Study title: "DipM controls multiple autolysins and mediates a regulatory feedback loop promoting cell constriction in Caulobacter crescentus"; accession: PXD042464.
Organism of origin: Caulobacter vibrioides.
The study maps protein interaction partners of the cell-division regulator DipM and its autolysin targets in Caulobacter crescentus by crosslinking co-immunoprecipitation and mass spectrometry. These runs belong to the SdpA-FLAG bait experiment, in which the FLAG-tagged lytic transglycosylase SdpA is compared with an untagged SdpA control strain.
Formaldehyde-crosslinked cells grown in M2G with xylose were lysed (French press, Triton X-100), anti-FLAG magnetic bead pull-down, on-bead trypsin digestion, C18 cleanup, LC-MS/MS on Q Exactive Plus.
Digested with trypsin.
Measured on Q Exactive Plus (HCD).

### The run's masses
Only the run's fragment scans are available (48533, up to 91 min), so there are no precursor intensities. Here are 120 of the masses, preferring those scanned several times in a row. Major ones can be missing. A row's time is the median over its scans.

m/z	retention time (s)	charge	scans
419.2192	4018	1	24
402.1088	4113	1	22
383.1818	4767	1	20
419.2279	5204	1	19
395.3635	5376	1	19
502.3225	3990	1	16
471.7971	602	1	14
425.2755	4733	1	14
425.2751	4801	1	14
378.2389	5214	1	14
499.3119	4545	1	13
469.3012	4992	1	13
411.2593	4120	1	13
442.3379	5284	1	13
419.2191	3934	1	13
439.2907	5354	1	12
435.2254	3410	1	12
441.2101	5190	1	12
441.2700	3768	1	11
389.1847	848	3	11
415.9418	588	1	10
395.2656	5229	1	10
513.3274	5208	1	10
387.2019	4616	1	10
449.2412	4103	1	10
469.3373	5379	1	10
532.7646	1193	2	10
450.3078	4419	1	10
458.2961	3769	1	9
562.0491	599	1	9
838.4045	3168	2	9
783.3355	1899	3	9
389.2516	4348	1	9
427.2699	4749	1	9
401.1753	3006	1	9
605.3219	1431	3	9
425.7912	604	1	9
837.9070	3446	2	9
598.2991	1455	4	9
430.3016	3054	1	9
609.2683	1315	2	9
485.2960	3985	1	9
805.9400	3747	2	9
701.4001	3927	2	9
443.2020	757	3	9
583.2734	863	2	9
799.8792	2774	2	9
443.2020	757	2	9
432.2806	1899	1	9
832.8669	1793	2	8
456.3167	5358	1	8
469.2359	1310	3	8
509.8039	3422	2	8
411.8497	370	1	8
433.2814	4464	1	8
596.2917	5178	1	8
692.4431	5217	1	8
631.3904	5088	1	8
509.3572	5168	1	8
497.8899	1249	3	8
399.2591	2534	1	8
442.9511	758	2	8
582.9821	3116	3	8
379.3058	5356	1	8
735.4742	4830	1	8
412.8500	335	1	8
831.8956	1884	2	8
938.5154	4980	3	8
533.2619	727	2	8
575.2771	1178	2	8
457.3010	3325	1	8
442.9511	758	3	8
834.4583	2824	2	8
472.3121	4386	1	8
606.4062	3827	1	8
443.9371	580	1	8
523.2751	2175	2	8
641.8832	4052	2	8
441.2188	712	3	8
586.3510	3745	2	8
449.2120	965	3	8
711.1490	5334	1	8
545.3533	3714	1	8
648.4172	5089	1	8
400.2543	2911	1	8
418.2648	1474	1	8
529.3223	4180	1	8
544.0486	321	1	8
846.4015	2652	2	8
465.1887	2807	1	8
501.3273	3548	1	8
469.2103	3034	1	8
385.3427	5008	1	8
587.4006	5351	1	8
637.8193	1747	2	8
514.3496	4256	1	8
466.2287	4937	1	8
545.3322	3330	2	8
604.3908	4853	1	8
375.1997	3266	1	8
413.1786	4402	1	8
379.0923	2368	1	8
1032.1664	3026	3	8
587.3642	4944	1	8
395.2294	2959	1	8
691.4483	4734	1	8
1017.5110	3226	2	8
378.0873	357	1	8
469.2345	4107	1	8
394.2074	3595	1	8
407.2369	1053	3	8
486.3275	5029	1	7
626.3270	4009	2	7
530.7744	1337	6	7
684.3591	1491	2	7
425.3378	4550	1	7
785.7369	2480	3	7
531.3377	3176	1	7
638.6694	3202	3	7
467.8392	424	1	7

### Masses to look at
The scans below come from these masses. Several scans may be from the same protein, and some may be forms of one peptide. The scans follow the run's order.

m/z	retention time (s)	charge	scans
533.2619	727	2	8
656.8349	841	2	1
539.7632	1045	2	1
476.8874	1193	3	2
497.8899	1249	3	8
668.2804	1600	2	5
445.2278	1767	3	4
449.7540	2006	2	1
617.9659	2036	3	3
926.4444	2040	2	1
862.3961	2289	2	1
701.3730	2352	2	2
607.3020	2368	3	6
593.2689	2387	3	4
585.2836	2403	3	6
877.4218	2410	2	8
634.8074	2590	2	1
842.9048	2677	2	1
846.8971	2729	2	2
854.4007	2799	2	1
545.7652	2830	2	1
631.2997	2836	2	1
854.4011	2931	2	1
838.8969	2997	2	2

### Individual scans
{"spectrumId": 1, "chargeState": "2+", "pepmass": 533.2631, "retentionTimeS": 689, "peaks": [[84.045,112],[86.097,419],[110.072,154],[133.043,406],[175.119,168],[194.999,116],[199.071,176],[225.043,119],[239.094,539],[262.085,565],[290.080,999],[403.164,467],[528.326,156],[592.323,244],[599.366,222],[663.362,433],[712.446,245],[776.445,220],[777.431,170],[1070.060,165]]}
Explained peaks: 175.119 = y1, 592.323 = y5, 663.362 = y6, 776.445 = y7, 290.080 = b2, 403.164 = b3, 528.326 = y5-CH4SO, 599.366 = y6-CH4SO, 712.446 = y7-CH4SO, 133.043 = a1, 262.085 = a2, 84.045 = imm E-H2O, 86.097 = imm L/I
Suggested sequence: C[Carbamidomethyl]ELAAAM[Oxidation]KR, 99%
From: Lysozyme C (LYZ, P00698, Gallus gallus), a common contaminant

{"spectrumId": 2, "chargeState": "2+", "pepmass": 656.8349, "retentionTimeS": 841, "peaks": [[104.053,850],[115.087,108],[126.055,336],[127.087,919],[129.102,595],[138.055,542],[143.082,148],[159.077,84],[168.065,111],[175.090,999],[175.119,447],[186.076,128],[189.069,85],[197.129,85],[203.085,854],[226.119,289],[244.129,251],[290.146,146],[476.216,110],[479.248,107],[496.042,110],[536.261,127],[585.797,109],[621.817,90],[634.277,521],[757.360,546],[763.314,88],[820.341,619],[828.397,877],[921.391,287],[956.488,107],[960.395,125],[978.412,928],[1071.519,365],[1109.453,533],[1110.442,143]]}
Explained peaks: 175.119 = y1, 757.360 = y6, 828.397 = y7, 956.488 = y8, 1071.519 = y9, 536.261 = y9^2, 585.797 = y10^2, 143.082 = b2, 115.087 = a2
Suggested sequence: AAVDKAGQYAYR, 99%
From: Large ribosomal subunit protein bL20 (rplT, B8H308)
Likely also present: AMMGTGEGTGEDR, charge 2, m/z 656.27; its peaks: 203.085 = b2, 290.146 = y2, 634.277 = y6, 763.314 = y7, 820.341 = y8, 921.391 = y9, 978.412 = y10, 1109.453 = y11

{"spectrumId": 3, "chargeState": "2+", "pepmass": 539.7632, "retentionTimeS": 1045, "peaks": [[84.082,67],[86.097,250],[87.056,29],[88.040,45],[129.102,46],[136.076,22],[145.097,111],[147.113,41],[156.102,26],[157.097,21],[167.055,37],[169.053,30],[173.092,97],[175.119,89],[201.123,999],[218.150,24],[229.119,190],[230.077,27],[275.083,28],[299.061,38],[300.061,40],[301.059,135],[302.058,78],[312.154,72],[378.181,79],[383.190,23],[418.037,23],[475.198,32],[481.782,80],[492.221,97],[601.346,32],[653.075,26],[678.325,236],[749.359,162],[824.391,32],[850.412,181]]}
Explained peaks: 147.113 = y1, 218.150 = y2, 378.181 = y3, 492.221 = y4, 678.325 = y6, 749.359 = y7, 850.412 = y8, 229.119 = b2, 129.102 = y1-H2O, 475.198 = y4-NH3, 312.154 = b3-H2O, 383.190 = b4-H2O, 88.040 = a1, 201.123 = a2, 145.097 = internal TA-CO, 173.092 = internal TA, 275.083 = internal NC[Carbamidomethyl], 84.082 = imm K-NH3, 86.097 = imm L/I, 87.056 = imm N
Suggested sequence: DITASVNC[Carbamidomethyl]AK, 99%
From: Lysozyme C (LYZ, P00698, Gallus gallus), a common contaminant

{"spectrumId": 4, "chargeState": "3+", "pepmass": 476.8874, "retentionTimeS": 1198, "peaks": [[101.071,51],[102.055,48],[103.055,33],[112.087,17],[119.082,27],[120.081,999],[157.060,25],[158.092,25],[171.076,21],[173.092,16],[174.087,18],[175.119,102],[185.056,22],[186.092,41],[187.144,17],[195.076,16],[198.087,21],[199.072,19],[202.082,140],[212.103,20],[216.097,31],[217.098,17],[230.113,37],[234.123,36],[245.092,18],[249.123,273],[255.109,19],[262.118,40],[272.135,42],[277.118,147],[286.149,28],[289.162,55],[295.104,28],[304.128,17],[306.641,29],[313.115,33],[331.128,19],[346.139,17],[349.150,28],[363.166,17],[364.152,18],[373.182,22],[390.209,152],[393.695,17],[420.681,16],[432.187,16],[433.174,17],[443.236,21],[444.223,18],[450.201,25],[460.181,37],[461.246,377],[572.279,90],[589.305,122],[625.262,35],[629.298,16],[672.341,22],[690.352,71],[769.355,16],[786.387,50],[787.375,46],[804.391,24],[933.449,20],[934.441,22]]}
Explained peaks: 175.119 = y1, 289.162 = y2, 390.209 = y3, 461.246 = y4, 589.305 = y5, 690.352 = y6, 804.391 = y7, 277.118 = b2, 364.152 = b3, 625.262 = b5, 158.092 = y1-NH3, 272.135 = y2-NH3, 373.182 = y3-NH3, 443.236 = y4-H2O, 444.223 = y4-NH3, 572.279 = y5-NH3, 286.149 = y5-H2O^2, 672.341 = y6-H2O, 786.387 = y7-H2O, 787.375 = y7-NH3, 393.695 = y7-H2O^2, 933.449 = y8-H2O, 934.441 = y8-NH3, 346.139 = b3-H2O, 460.181 = b4-H2O, 249.123 = a2, 173.092 = internal AT, 174.087 = internal SN-CO, 198.087 = internal NT-H2O, 202.082 = internal SN, 212.103 = internal TQ-H2O, 216.097 = internal NT, 230.113 = internal TQ, 234.123 = internal NF-CO, 262.118 = internal NF, 349.150 = internal SNF, 363.166 = internal FNT, 101.071 = imm Q, 102.055 = imm E, 112.087 = imm R-NH3, 120.081 = imm F
Suggested sequence: FESNFNTQATNR, 99%
From: Lysozyme C (LYZ, P00698, Gallus gallus), a common contaminant

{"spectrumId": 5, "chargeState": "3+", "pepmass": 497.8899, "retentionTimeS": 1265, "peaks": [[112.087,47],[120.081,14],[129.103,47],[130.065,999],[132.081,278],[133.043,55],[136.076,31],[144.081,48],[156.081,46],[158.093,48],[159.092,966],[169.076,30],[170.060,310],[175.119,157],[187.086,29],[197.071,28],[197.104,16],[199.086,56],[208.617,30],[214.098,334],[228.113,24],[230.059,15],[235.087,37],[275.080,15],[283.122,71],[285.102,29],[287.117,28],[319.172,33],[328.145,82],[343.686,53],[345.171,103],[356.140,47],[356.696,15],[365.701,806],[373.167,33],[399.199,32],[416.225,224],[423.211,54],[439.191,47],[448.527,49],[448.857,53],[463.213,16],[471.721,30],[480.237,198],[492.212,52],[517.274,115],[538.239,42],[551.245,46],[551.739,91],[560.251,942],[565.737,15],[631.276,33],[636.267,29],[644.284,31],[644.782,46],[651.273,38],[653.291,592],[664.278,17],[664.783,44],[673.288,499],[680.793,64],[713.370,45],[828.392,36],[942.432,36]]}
Explained peaks: 175.119 = y1, 319.172 = y3, 416.225 = y4, 208.617 = y4^2, 517.274 = y5, 365.701 = y7^2, 423.211 = y8^2, 480.237 = y9^2, 560.251 = y10^2, 653.291 = y11^2, 373.167 = b2, 158.093 = y1-NH3, 399.199 = y4-NH3, 713.370 = y7-NH3, 356.696 = y7-H2O^2, 828.392 = y8-NH3, 942.432 = y9-NH3, 471.721 = y9-NH3^2, 551.245 = y10-H2O^2, 551.739 = y10-NH3^2, 644.284 = y11-H2O^2, 644.782 = y11-NH3^2, 345.171 = a2, 492.212 = precursor-NH3^3, 275.080 = internal C[Carbamidomethyl]N, 112.087 = imm R-NH3, 133.043 = imm C(cam), 159.092 = imm W
Suggested sequence: WWC[Carbamidomethyl]NDGRTPGSR, 99%
From: Lysozyme C (LYZ, P00698, Gallus gallus), a common contaminant

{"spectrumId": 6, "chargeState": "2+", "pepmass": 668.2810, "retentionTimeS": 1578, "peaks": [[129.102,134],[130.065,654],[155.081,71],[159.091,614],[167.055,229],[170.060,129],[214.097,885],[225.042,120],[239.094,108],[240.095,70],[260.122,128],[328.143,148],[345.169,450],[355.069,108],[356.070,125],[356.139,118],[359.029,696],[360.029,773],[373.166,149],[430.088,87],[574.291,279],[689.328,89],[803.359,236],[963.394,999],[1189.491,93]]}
Compared with scan 5, the neutral mass is about 156.10 Da lighter. The peaks in common include scan 5's b2. Shifted by that mass, divided by the ion's charge: that scan's y4 to 260.122 (y3 here), y8^2 to 345.169 (y7^2 here).
Explained peaks: 260.122 = y3, 574.291 = y6, 689.328 = y7, 345.169 = y7^2, 803.359 = y8, 963.394 = y9, 373.166 = b2, 159.091 = imm W
Suggested sequence: WWC[Carbamidomethyl]NDGRTPGS, 99%
From: Lysozyme C (LYZ, P00698, Gallus gallus), a common contaminant

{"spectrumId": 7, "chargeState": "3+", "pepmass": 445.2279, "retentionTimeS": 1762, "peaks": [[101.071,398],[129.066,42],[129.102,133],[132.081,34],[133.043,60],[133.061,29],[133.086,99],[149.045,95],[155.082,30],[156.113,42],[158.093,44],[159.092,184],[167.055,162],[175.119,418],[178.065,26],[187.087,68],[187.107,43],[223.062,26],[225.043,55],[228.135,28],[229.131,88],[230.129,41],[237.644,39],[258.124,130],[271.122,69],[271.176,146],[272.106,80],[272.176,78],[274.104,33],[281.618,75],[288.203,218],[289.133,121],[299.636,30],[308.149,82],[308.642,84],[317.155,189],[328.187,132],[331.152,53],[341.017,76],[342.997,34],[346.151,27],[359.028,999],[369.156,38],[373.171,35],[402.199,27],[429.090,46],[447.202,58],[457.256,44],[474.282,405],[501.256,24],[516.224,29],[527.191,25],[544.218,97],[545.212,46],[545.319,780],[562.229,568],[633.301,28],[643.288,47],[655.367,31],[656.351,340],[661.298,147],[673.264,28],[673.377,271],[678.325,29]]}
Explained peaks: 175.119 = y1, 288.203 = y2, 474.282 = y3, 237.644 = y3^2, 545.319 = y4, 673.377 = y5, 289.133 = b2, 346.151 = b3, 447.202 = b4, 562.229 = b5, 281.618 = b5^2, 661.298 = b6, 331.152 = b6^2, 158.093 = y1-NH3, 271.176 = y2-NH3, 457.256 = y3-NH3, 229.131 = y3-NH3^2, 656.351 = y5-NH3, 271.122 = b2-H2O, 272.106 = b2-NH3, 544.218 = b5-H2O, 643.288 = b6-H2O, 133.043 = a1, 633.301 = a6, 228.135 = internal VQ, 230.129 = internal AW-CO, 258.124 = internal AW, 274.104 = internal GTD, 373.171 = internal GTDV, 402.199 = internal KGTD, 101.071 = imm Q, 159.092 = imm W
Suggested sequence: C[Carbamidomethyl]KGTDVQAWIR, 99%
From: Lysozyme C (LYZ, P00698, Gallus gallus), a common contaminant

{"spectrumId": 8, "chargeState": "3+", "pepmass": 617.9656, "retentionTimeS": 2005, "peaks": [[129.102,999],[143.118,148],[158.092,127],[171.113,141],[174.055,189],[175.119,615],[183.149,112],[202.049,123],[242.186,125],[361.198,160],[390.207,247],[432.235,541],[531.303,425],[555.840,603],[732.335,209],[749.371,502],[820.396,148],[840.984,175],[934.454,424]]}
Explained peaks: 175.119 = y1, 361.198 = y2, 432.235 = y3, 531.303 = y4, 749.371 = y5, 934.454 = y7, 242.186 = b2, 158.092 = y1-NH3, 143.118 = internal VA-CO, 171.113 = internal VA
Suggested sequence: KIVSDGNGM[Oxidation]NAW[Dioxidation]VAWR, 90%
From: Lysozyme C (LYZ, P00698, Gallus gallus), a common contaminant

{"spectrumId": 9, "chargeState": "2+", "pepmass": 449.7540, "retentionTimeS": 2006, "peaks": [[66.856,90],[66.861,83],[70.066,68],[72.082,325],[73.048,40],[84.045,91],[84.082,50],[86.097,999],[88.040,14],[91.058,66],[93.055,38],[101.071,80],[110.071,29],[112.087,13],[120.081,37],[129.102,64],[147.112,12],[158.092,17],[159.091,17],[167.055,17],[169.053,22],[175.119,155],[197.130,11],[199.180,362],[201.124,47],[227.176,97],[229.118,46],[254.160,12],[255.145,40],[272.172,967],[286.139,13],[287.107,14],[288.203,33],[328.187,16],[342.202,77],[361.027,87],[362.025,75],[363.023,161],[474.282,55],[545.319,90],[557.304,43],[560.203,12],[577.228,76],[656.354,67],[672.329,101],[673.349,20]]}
Explained peaks: 175.119 = y1, 272.172 = y2, 557.304 = y5, 672.329 = y6, 227.176 = b2, 342.202 = b3, 158.092 = y1-NH3, 254.160 = y2-H2O, 255.145 = y2-NH3, 199.180 = a2, 201.124 = internal LD-CO, 229.118 = internal LD, 286.139 = internal DLG, 70.066 = imm P, 86.097 = imm L/I, 88.040 = imm D, 112.087 = imm R-NH3
Suggested sequence: LLDLGDPR, 98%
From: Acetolactate synthase (CCNA_00397, A0A0H3C5S6)

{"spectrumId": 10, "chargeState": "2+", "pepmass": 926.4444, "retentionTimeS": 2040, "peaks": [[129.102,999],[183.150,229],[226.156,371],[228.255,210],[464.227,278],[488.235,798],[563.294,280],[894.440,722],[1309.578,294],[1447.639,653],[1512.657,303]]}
Explained peaks: 464.227 = y3, 563.294 = y4, 1309.578 = y11, 1447.639 = y13-CH4SO, 894.440 = precursor-CH4SO^2
Suggested sequence: KIVSDGNGM[Oxidation]NAWVAW[Dioxidation]R, 30% or KIVSDGNGMNAW[Oxidation]VAW[Dioxidation]R, 10%
Same sequence; the site is what is uncertain.
From: Lysozyme C (LYZ, P00698, Gallus gallus), a common contaminant, if the peptide is right

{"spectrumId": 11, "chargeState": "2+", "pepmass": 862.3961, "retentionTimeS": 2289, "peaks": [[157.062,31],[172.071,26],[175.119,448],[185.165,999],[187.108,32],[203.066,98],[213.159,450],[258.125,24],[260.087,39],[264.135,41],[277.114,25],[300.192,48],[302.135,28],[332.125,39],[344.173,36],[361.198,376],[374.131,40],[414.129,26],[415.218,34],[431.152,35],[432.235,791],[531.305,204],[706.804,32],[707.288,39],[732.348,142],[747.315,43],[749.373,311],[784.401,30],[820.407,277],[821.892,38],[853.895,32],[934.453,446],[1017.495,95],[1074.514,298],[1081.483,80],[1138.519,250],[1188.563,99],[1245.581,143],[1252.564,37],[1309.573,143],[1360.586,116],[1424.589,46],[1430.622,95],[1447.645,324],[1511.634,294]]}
Relative to scan 8, this peptide measures about 128.10 Da lighter. The peaks in common include that scan's y1, y2, y3, y4, y5 and y7.
Explained peaks: 175.119 = y1, 361.198 = y2, 432.235 = y3, 531.305 = y4, 749.373 = y5, 820.407 = y6, 934.453 = y7, 1081.483 = y8, 1138.519 = y9, 1252.564 = y10, 1309.573 = y11, 1424.589 = y12, 1511.634 = y13, 213.159 = b2, 300.192 = b3, 415.218 = b4, 344.173 = y2-NH3, 732.348 = y5-NH3, 1017.495 = y8-CH4SO, 1074.514 = y9-CH4SO, 1245.581 = y11-CH4SO, 747.315 = y13-H2O^2, 185.165 = a2, 172.071 = internal GN, 187.108 = internal VS, 203.066 = internal SD, 258.125 = internal AW, 260.087 = internal SDG, 302.135 = internal VSD, 374.131 = internal SDGN
Suggested sequence: IVSDGNGM[Oxidation]NAW[Dioxidation]VAWR, 90%
From: Lysozyme C (LYZ, P00698, Gallus gallus), a common contaminant

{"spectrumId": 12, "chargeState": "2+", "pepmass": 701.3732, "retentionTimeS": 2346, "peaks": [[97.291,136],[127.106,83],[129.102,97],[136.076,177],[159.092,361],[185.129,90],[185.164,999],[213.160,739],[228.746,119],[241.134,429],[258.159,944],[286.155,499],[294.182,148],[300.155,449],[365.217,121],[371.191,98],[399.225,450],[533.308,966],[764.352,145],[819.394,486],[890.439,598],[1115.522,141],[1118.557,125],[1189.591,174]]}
Explained peaks: 294.182 = y2, 365.217 = y3, 533.308 = y5, 819.394 = y8, 890.439 = y9, 1118.557 = y11, 1189.591 = y12, 213.160 = b2, 399.225 = b4, 129.102 = y1-H2O, 185.164 = a2, 185.129 = internal LA, 300.155 = internal LAD, 371.191 = internal ADIA
Suggested sequence: VLADIAGNDPAAFK, 99%
From: Large ribosomal subunit protein bL20 (rplT, B8H308)

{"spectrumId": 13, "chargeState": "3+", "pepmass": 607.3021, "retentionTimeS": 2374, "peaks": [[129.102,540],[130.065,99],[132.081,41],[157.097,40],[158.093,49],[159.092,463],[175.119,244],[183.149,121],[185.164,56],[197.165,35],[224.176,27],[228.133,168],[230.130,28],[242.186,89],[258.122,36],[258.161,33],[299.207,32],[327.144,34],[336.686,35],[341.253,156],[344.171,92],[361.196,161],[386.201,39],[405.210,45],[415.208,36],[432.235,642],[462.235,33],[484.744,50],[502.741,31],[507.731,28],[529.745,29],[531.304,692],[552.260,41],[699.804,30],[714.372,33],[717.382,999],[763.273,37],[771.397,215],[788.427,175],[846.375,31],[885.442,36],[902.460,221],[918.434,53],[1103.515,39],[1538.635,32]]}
Compared with scan 8, this peptide measures about 31.99 Da lighter. The peaks in common include scan 8's b2, y1, y2, y3 and y4. Shifted by that mass: scan 8's y5 to 717.382, y7 to 902.460.
Explained peaks: 175.119 = y1, 361.196 = y2, 432.235 = y3, 531.304 = y4, 717.382 = y5, 788.427 = y6, 902.460 = y7, 242.186 = b2, 341.253 = b3, 714.372 = b7, 771.397 = b8, 386.201 = b8^2, 918.434 = b9, 1103.515 = b11, 552.260 = b11^2, 158.093 = y1-NH3, 344.171 = y2-NH3, 415.208 = y3-NH3, 885.442 = y7-NH3, 224.176 = b2-H2O, 507.731 = b10-H2O^2, 230.130 = internal AW-CO, 258.122 = internal AW, 159.092 = imm W
Suggested sequence: KIVSDGNGM[Oxidation]NAWVAWR, 99%
From: Lysozyme C (LYZ, P00698, Gallus gallus), a common contaminant

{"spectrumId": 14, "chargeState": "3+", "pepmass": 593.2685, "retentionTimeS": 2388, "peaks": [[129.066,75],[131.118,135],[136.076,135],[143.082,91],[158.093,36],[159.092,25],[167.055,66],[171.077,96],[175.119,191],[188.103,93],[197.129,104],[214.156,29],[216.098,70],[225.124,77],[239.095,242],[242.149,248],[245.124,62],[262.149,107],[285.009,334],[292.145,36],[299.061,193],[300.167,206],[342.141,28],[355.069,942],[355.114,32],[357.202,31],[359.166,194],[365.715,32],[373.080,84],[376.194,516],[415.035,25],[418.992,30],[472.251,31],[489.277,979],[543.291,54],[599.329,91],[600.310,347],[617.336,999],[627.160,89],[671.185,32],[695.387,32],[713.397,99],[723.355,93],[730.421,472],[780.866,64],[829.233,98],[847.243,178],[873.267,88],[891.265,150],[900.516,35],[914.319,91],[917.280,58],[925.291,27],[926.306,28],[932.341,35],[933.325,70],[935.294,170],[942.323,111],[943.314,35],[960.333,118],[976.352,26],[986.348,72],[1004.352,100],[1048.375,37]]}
Explained peaks: 175.119 = y1, 262.149 = y2, 376.194 = y3, 489.277 = y4, 617.336 = y5, 730.421 = y6, 365.715 = y6^2, 900.516 = y8, 216.098 = b2, 935.294 = b9, 1048.375 = b10, 158.093 = y1-NH3, 245.124 = y2-NH3, 359.166 = y3-NH3, 472.251 = y4-NH3, 599.329 = y5-H2O, 600.310 = y5-NH3, 300.167 = y5-H2O^2, 713.397 = y6-NH3, 357.202 = y6-NH3^2, 917.280 = b9-H2O, 188.103 = a2, 214.156 = internal LQ-CO, 242.149 = internal LQ, 136.076 = imm Y
Suggested sequence: NTDGSTDYGILQINSR + an aluminium ion in place of three protons (+23.958 Da) (site open), 90%
From: Lysozyme C (LYZ, P00698, Gallus gallus), a common contaminant

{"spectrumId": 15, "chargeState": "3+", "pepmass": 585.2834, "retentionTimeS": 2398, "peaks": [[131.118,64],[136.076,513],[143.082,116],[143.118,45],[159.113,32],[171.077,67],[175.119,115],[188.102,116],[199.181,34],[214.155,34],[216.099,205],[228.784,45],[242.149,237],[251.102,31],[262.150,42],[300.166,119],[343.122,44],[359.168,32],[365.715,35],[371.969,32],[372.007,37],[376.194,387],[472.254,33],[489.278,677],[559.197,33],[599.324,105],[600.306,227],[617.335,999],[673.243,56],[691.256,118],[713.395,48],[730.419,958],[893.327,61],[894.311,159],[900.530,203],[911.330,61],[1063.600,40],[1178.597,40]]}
Against scan 14, the neutral mass is about 23.96 Da lighter. Shared peaks include scan 14's y1, y2, y3, y4, y5, y6, y6^2 and y8. Moved by the same mass: that scan's b9 to 911.330.
Explained peaks: 175.119 = y1, 262.150 = y2, 376.194 = y3, 489.278 = y4, 617.335 = y5, 730.419 = y6, 365.715 = y6^2, 900.530 = y8, 1063.600 = y9, 1178.597 = y10, 216.099 = b2, 691.256 = b7, 911.330 = b9, 359.168 = y3-NH3, 472.254 = y4-NH3, 599.324 = y5-H2O, 600.306 = y5-NH3, 300.166 = y5-H2O^2, 713.395 = y6-NH3, 559.197 = b6-NH3, 673.243 = b7-H2O, 893.327 = b9-H2O, 894.311 = b9-NH3, 188.102 = a2, 214.155 = internal LQ-CO, 242.149 = internal LQ, 136.076 = imm Y
Suggested sequence: NTDGSTDYGILQINSR, 99%
From: Lysozyme C (LYZ, P00698, Gallus gallus), a common contaminant

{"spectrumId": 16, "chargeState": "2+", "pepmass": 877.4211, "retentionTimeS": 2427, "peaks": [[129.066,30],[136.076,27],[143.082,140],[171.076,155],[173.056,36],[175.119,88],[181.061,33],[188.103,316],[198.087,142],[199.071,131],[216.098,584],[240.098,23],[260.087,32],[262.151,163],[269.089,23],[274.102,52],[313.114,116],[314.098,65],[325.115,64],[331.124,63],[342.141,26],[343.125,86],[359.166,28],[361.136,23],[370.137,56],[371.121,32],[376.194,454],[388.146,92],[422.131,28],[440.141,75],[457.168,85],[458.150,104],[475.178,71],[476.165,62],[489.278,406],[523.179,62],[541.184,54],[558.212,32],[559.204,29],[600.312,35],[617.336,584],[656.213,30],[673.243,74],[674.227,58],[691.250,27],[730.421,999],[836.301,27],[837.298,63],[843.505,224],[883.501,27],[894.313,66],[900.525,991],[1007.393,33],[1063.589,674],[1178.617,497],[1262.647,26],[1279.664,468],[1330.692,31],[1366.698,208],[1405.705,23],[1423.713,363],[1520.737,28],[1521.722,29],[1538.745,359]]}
Same neutral mass as scan 15, at another charge and at about the same time. Shared peaks include that scan's y2, y3, y4, y5, y6, y8, y9 and y10.
Explained peaks: 175.119 = y1, 262.151 = y2, 376.194 = y3, 489.278 = y4, 617.336 = y5, 730.421 = y6, 843.505 = y7, 900.525 = y8, 1063.589 = y9, 1178.617 = y10, 1279.664 = y11, 1366.698 = y12, 1423.713 = y13, 1538.745 = y14, 216.098 = b2, 331.124 = b3, 388.146 = b4, 475.178 = b5, 691.250 = b7, 359.166 = y3-NH3, 600.312 = y5-NH3, 883.501 = y8-NH3, 1262.647 = y11-NH3, 1405.705 = y13-H2O, 1520.737 = y14-H2O, 1521.722 = y14-NH3, 198.087 = b2-H2O, 199.071 = b2-NH3, 313.114 = b3-H2O, 314.098 = b3-NH3, 370.137 = b4-H2O, 371.121 = b4-NH3, 457.168 = b5-H2O, 458.150 = b5-NH3, 558.212 = b6-H2O, 559.204 = b6-NH3, 673.243 = b7-H2O, 674.227 = b7-NH3, 836.301 = b8-H2O, 837.298 = b8-NH3, 894.313 = b9-NH3, 1007.393 = b10-NH3, 188.103 = a2, 173.056 = internal DG, 260.087 = internal DGS, 274.102 = internal TDG, 361.136 = internal TDGS, 136.076 = imm Y
Suggested sequence: NTDGSTDYGILQINSR, 99%
From: Lysozyme C (LYZ, P00698, Gallus gallus), a common contaminant

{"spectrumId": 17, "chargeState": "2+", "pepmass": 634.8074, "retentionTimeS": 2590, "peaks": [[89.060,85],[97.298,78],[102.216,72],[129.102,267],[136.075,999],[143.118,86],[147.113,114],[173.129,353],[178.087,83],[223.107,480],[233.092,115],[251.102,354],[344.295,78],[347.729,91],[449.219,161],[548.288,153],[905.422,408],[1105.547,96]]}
Explained peaks: 147.113 = y1, 449.219 = y4, 548.288 = y5, 905.422 = y8, 1105.547 = y10, 251.102 = b2, 129.102 = y1-H2O, 233.092 = b2-H2O, 223.107 = a2, 136.075 = imm Y
Suggested sequence: YSLGNWVC[Carbamidomethyl]AAK, 99%
From: Lysozyme C (LYZ, P00698, Gallus gallus), a common contaminant

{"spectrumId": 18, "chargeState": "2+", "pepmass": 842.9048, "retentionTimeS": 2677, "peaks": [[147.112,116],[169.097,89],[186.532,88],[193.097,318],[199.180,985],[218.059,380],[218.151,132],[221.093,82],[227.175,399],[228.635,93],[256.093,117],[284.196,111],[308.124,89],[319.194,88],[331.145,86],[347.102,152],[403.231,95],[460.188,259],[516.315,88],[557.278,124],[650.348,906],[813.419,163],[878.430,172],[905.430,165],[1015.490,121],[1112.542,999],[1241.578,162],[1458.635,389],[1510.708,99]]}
Explained peaks: 147.112 = y1, 218.151 = y2, 319.194 = y3, 650.348 = y6, 813.419 = y7, 1015.490 = y9, 1112.542 = y10, 1241.578 = y11, 1458.635 = y13, 227.175 = b2, 284.196 = b3, 199.180 = a2, 169.097 = internal PA, 218.059 = internal GC[Carbamidomethyl], 331.145 = internal IGC[Carbamidomethyl], 347.102 = internal GC[Carbamidomethyl]E, 460.188 = internal IGC[Carbamidomethyl]E
Suggested sequence: IIGC[Carbamidomethyl]EPAMYPSFTAK, 99%
From: L-threonine dehydratase catabolic TdcB (CCNA_03750, A0A0H3CE74)

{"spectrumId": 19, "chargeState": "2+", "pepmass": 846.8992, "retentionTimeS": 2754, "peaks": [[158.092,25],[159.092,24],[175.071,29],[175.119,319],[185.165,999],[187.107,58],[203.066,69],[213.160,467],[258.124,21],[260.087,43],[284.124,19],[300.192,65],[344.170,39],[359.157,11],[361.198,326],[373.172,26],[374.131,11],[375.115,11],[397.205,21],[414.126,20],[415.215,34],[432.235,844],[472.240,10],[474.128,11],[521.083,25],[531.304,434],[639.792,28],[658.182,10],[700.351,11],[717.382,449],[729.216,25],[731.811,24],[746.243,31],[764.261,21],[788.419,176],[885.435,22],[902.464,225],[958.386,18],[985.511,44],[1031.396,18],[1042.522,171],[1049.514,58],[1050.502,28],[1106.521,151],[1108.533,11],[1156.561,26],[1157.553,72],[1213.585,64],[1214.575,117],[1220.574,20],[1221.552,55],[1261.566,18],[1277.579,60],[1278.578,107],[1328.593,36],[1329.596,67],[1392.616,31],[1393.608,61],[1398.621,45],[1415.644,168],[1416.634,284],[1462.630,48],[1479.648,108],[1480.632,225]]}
Compared with scan 11, the neutral mass is about 30.99 Da lighter. The peaks in common include scan 11's b2, b3, b4, y1, y2, y3 and y4. Shifted by that mass: that scan's y10 to 1221.552, y11 to 1278.578, y13 to 1480.632.
Explained peaks: 175.119 = y1, 361.198 = y2, 432.235 = y3, 531.304 = y4, 717.382 = y5, 788.419 = y6, 902.464 = y7, 1106.521 = y9, 1221.552 = y10, 1278.578 = y11, 639.792 = y11^2, 1480.632 = y13, 213.160 = b2, 300.192 = b3, 415.215 = b4, 472.240 = b5, 158.092 = y1-NH3, 344.170 = y2-NH3, 700.351 = y5-NH3, 885.435 = y7-NH3, 1042.522 = y9-CH4SO, 1157.553 = y10-CH4SO, 1214.575 = y11-CH4SO, 1329.596 = y12-CH4SO, 1416.634 = y13-CH4SO, 731.811 = y13-H2O^2, 397.205 = b4-H2O, 958.386 = b10-H2O, 185.165 = a2, 175.071 = internal SD-CO, 187.107 = internal VS, 203.066 = internal SD, 258.124 = internal AW, 260.087 = internal SDG, 359.157 = internal VSDG, 375.115 = internal SDGN[Deamidated], 159.092 = imm W
Suggested sequence: IVSDGN[Deamidated]GM[Oxidation]NAWVAWR, 85%
From: Lysozyme C (LYZ, P00698, Gallus gallus), a common contaminant

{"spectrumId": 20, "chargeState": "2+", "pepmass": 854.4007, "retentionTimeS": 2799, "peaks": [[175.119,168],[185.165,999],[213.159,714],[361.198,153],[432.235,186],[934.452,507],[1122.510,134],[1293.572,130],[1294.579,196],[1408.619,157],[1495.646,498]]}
Against scan 11, this peptide measures about 15.99 Da lighter. The peaks in common include scan 11's b2, y1, y2, y3 and y7. Shifted by that mass: that scan's y9 to 1122.510, y11 to 1293.572, y12 to 1408.619, y13 to 1495.646.
Explained peaks: 175.119 = y1, 361.198 = y2, 432.235 = y3, 934.452 = y7, 1122.510 = y9, 1293.572 = y11, 1408.619 = y12, 1495.646 = y13, 213.159 = b2, 185.165 = a2, 1294.579 = y11 isotope
Suggested sequence: IVSDGNGMNAW[Dioxidation]VAWR, 85%
From: Lysozyme C (LYZ, P00698, Gallus gallus), a common contaminant

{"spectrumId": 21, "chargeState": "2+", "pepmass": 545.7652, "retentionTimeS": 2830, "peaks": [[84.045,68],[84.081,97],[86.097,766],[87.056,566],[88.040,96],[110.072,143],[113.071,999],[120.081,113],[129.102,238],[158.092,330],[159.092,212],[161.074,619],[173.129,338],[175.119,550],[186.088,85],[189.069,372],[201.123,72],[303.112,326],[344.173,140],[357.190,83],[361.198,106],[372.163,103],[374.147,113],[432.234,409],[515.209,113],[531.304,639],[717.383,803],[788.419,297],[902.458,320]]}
Compared with scan 20, the neutral mass is about 617.27 Da lighter. Recurring here: scan 20's y1, y2 and y3.
Explained peaks: 175.119 = y1, 361.198 = y2, 432.234 = y3, 531.304 = y4, 717.383 = y5, 788.419 = y6, 902.458 = y7, 189.069 = b2, 303.112 = b3, 374.147 = b4, 158.092 = y1-NH3, 344.173 = y2-NH3, 161.074 = a2, 186.088 = internal NA, 357.190 = internal AWV, 372.163 = internal NAW, 87.056 = imm N, 159.092 = imm W
Suggested sequence: GMNAWVAWR, 99%
From: Lysozyme C (LYZ, P00698, Gallus gallus), a common contaminant

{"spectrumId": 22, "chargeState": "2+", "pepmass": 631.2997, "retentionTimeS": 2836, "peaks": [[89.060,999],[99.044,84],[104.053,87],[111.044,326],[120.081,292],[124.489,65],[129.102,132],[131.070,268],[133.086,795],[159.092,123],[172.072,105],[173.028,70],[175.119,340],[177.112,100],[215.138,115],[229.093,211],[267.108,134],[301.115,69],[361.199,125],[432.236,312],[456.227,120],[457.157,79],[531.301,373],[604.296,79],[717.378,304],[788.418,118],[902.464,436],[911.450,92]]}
Compared with scan 21, this peptide measures about 171.07 Da heavier. Recurring here: scan 21's y1, y2, y3, y4, y5, y6 and y7.
Explained peaks: 175.119 = y1, 361.199 = y2, 432.236 = y3, 531.301 = y4, 717.378 = y5, 788.418 = y6, 902.464 = y7, 172.072 = b2, 229.093 = b3, 104.053 = imm M, 159.092 = imm W
Suggested sequence: GNGMNAWVAWR, 99%
From: Lysozyme C (LYZ, P00698, Gallus gallus), a common contaminant

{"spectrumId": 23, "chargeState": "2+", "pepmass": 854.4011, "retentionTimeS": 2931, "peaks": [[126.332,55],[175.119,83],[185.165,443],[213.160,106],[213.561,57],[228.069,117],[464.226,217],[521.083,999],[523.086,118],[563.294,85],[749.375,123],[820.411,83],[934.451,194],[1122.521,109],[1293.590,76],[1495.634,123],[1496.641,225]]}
Same precursor as scan 20, but 2 min later. A modification may sit on another residue here, which would move the fragments between the two sites. Recurring here: scan 20's b2, y1, y7, y9, y11 and y13.
Explained peaks: 175.119 = y1, 464.226 = y3, 563.294 = y4, 749.375 = y5, 820.411 = y6, 934.451 = y7, 1122.521 = y9, 1293.590 = y11, 1495.634 = y13, 213.160 = b2, 185.165 = a2
Suggested sequence: IVSDGNGMNAWVAW[Dioxidation]R, 85%
From: Lysozyme C (LYZ, P00698, Gallus gallus), a common contaminant

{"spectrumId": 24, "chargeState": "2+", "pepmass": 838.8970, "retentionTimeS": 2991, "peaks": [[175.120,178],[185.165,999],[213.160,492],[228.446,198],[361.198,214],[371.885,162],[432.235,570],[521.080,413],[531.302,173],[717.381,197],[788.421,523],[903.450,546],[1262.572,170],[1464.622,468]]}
Relative to scan 19, this peptide measures about 16.00 Da lighter. Shared peaks include that scan's b2, y1, y2, y3, y4, y5 and y6. Shifted by that mass: scan 19's y11 to 1262.572, y13 to 1464.622.
Explained peaks: 175.120 = y1, 361.198 = y2, 432.235 = y3, 531.302 = y4, 717.381 = y5, 788.421 = y6, 903.450 = y7, 1262.572 = y11, 1464.622 = y13, 213.160 = b2, 185.165 = a2
Suggested sequence: IVSDGNGMN[Deamidated]AWVAWR, 90% or IVSDGN[Deamidated]GMNAWVAWR, 10%
Same sequence; the site is what is uncertain.
From: Lysozyme C (LYZ, P00698, Gallus gallus), a common contaminant

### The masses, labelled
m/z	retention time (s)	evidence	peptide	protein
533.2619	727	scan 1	C[Carbamidomethyl]ELAAAM[Oxidation]KR	LYZ of Gallus gallus, a contaminant
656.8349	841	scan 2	AAVDKAGQYAYR	rplT
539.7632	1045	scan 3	DITASVNC[Carbamidomethyl]AK	LYZ of Gallus gallus, a contaminant
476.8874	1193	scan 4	FESNFNTQATNR	LYZ of Gallus gallus, a contaminant
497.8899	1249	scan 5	WWC[Carbamidomethyl]NDGRTPGSR	LYZ of Gallus gallus, a contaminant
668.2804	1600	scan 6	WWC[Carbamidomethyl]NDGRTPGS	LYZ of Gallus gallus, a contaminant
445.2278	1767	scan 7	C[Carbamidomethyl]KGTDVQAWIR	LYZ of Gallus gallus, a contaminant
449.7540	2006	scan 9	LLDLGDPR	Acetolactate synthase (A0A0H3C5S6)
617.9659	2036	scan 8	KIVSDGNGM[Oxidation]NAW[Dioxidation]VAWR	LYZ of Gallus gallus, a contaminant
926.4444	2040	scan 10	KIVSDGNGM[Oxidation]NAWVAW[Dioxidation]R (only a guess)	LYZ of Gallus gallus, a contaminant, if the peptide is right
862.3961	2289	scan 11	IVSDGNGM[Oxidation]NAW[Dioxidation]VAWR	LYZ of Gallus gallus, a contaminant
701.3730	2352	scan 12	VLADIAGNDPAAFK	rplT
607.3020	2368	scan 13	KIVSDGNGM[Oxidation]NAWVAWR	LYZ of Gallus gallus, a contaminant
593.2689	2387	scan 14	NTDGSTDYGILQINSR plus an aluminium ion in place of three protons (+23.958 Da), site not determined	LYZ of Gallus gallus, a contaminant
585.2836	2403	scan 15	NTDGSTDYGILQINSR	LYZ of Gallus gallus, a contaminant
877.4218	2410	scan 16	NTDGSTDYGILQINSR	LYZ of Gallus gallus, a contaminant
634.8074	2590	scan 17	YSLGNWVC[Carbamidomethyl]AAK	LYZ of Gallus gallus, a contaminant
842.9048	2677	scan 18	IIGC[Carbamidomethyl]EPAMYPSFTAK	L-threonine dehydratase catabolic TdcB (A0A0H3CE74)
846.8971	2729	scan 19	IVSDGN[Deamidated]GM[Oxidation]NAWVAWR	LYZ of Gallus gallus, a contaminant
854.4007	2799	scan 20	IVSDGNGMNAW[Dioxidation]VAWR	LYZ of Gallus gallus, a contaminant
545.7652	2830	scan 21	GMNAWVAWR	LYZ of Gallus gallus, a contaminant
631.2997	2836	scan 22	GNGMNAWVAWR	LYZ of Gallus gallus, a contaminant
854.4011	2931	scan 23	IVSDGNGMNAWVAW[Dioxidation]R	LYZ of Gallus gallus, a contaminant
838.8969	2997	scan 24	IVSDGNGMN[Deamidated]AWVAWR (site uncertain)	LYZ of Gallus gallus, a contaminant

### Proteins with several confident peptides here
- Scans 1, 3, 4, 5, 6, 7, 8, 11, 13, 14, 15, 16, 17, 19, 20, 21, 22, 23 and 24: 12 peptides of Lysozyme C (LYZ, P00698, Gallus gallus), a common contaminant. These scans cover residues 24-32, 41-91, 105-130 and 133-143 of its 147 residues. Scan 10 may belong here too.
- Scans 2 and 12: 2 peptides of Large ribosomal subunit protein bL20 (rplT, B8H308). These scans cover residues 37-48 and 94-107 of its 118 residues.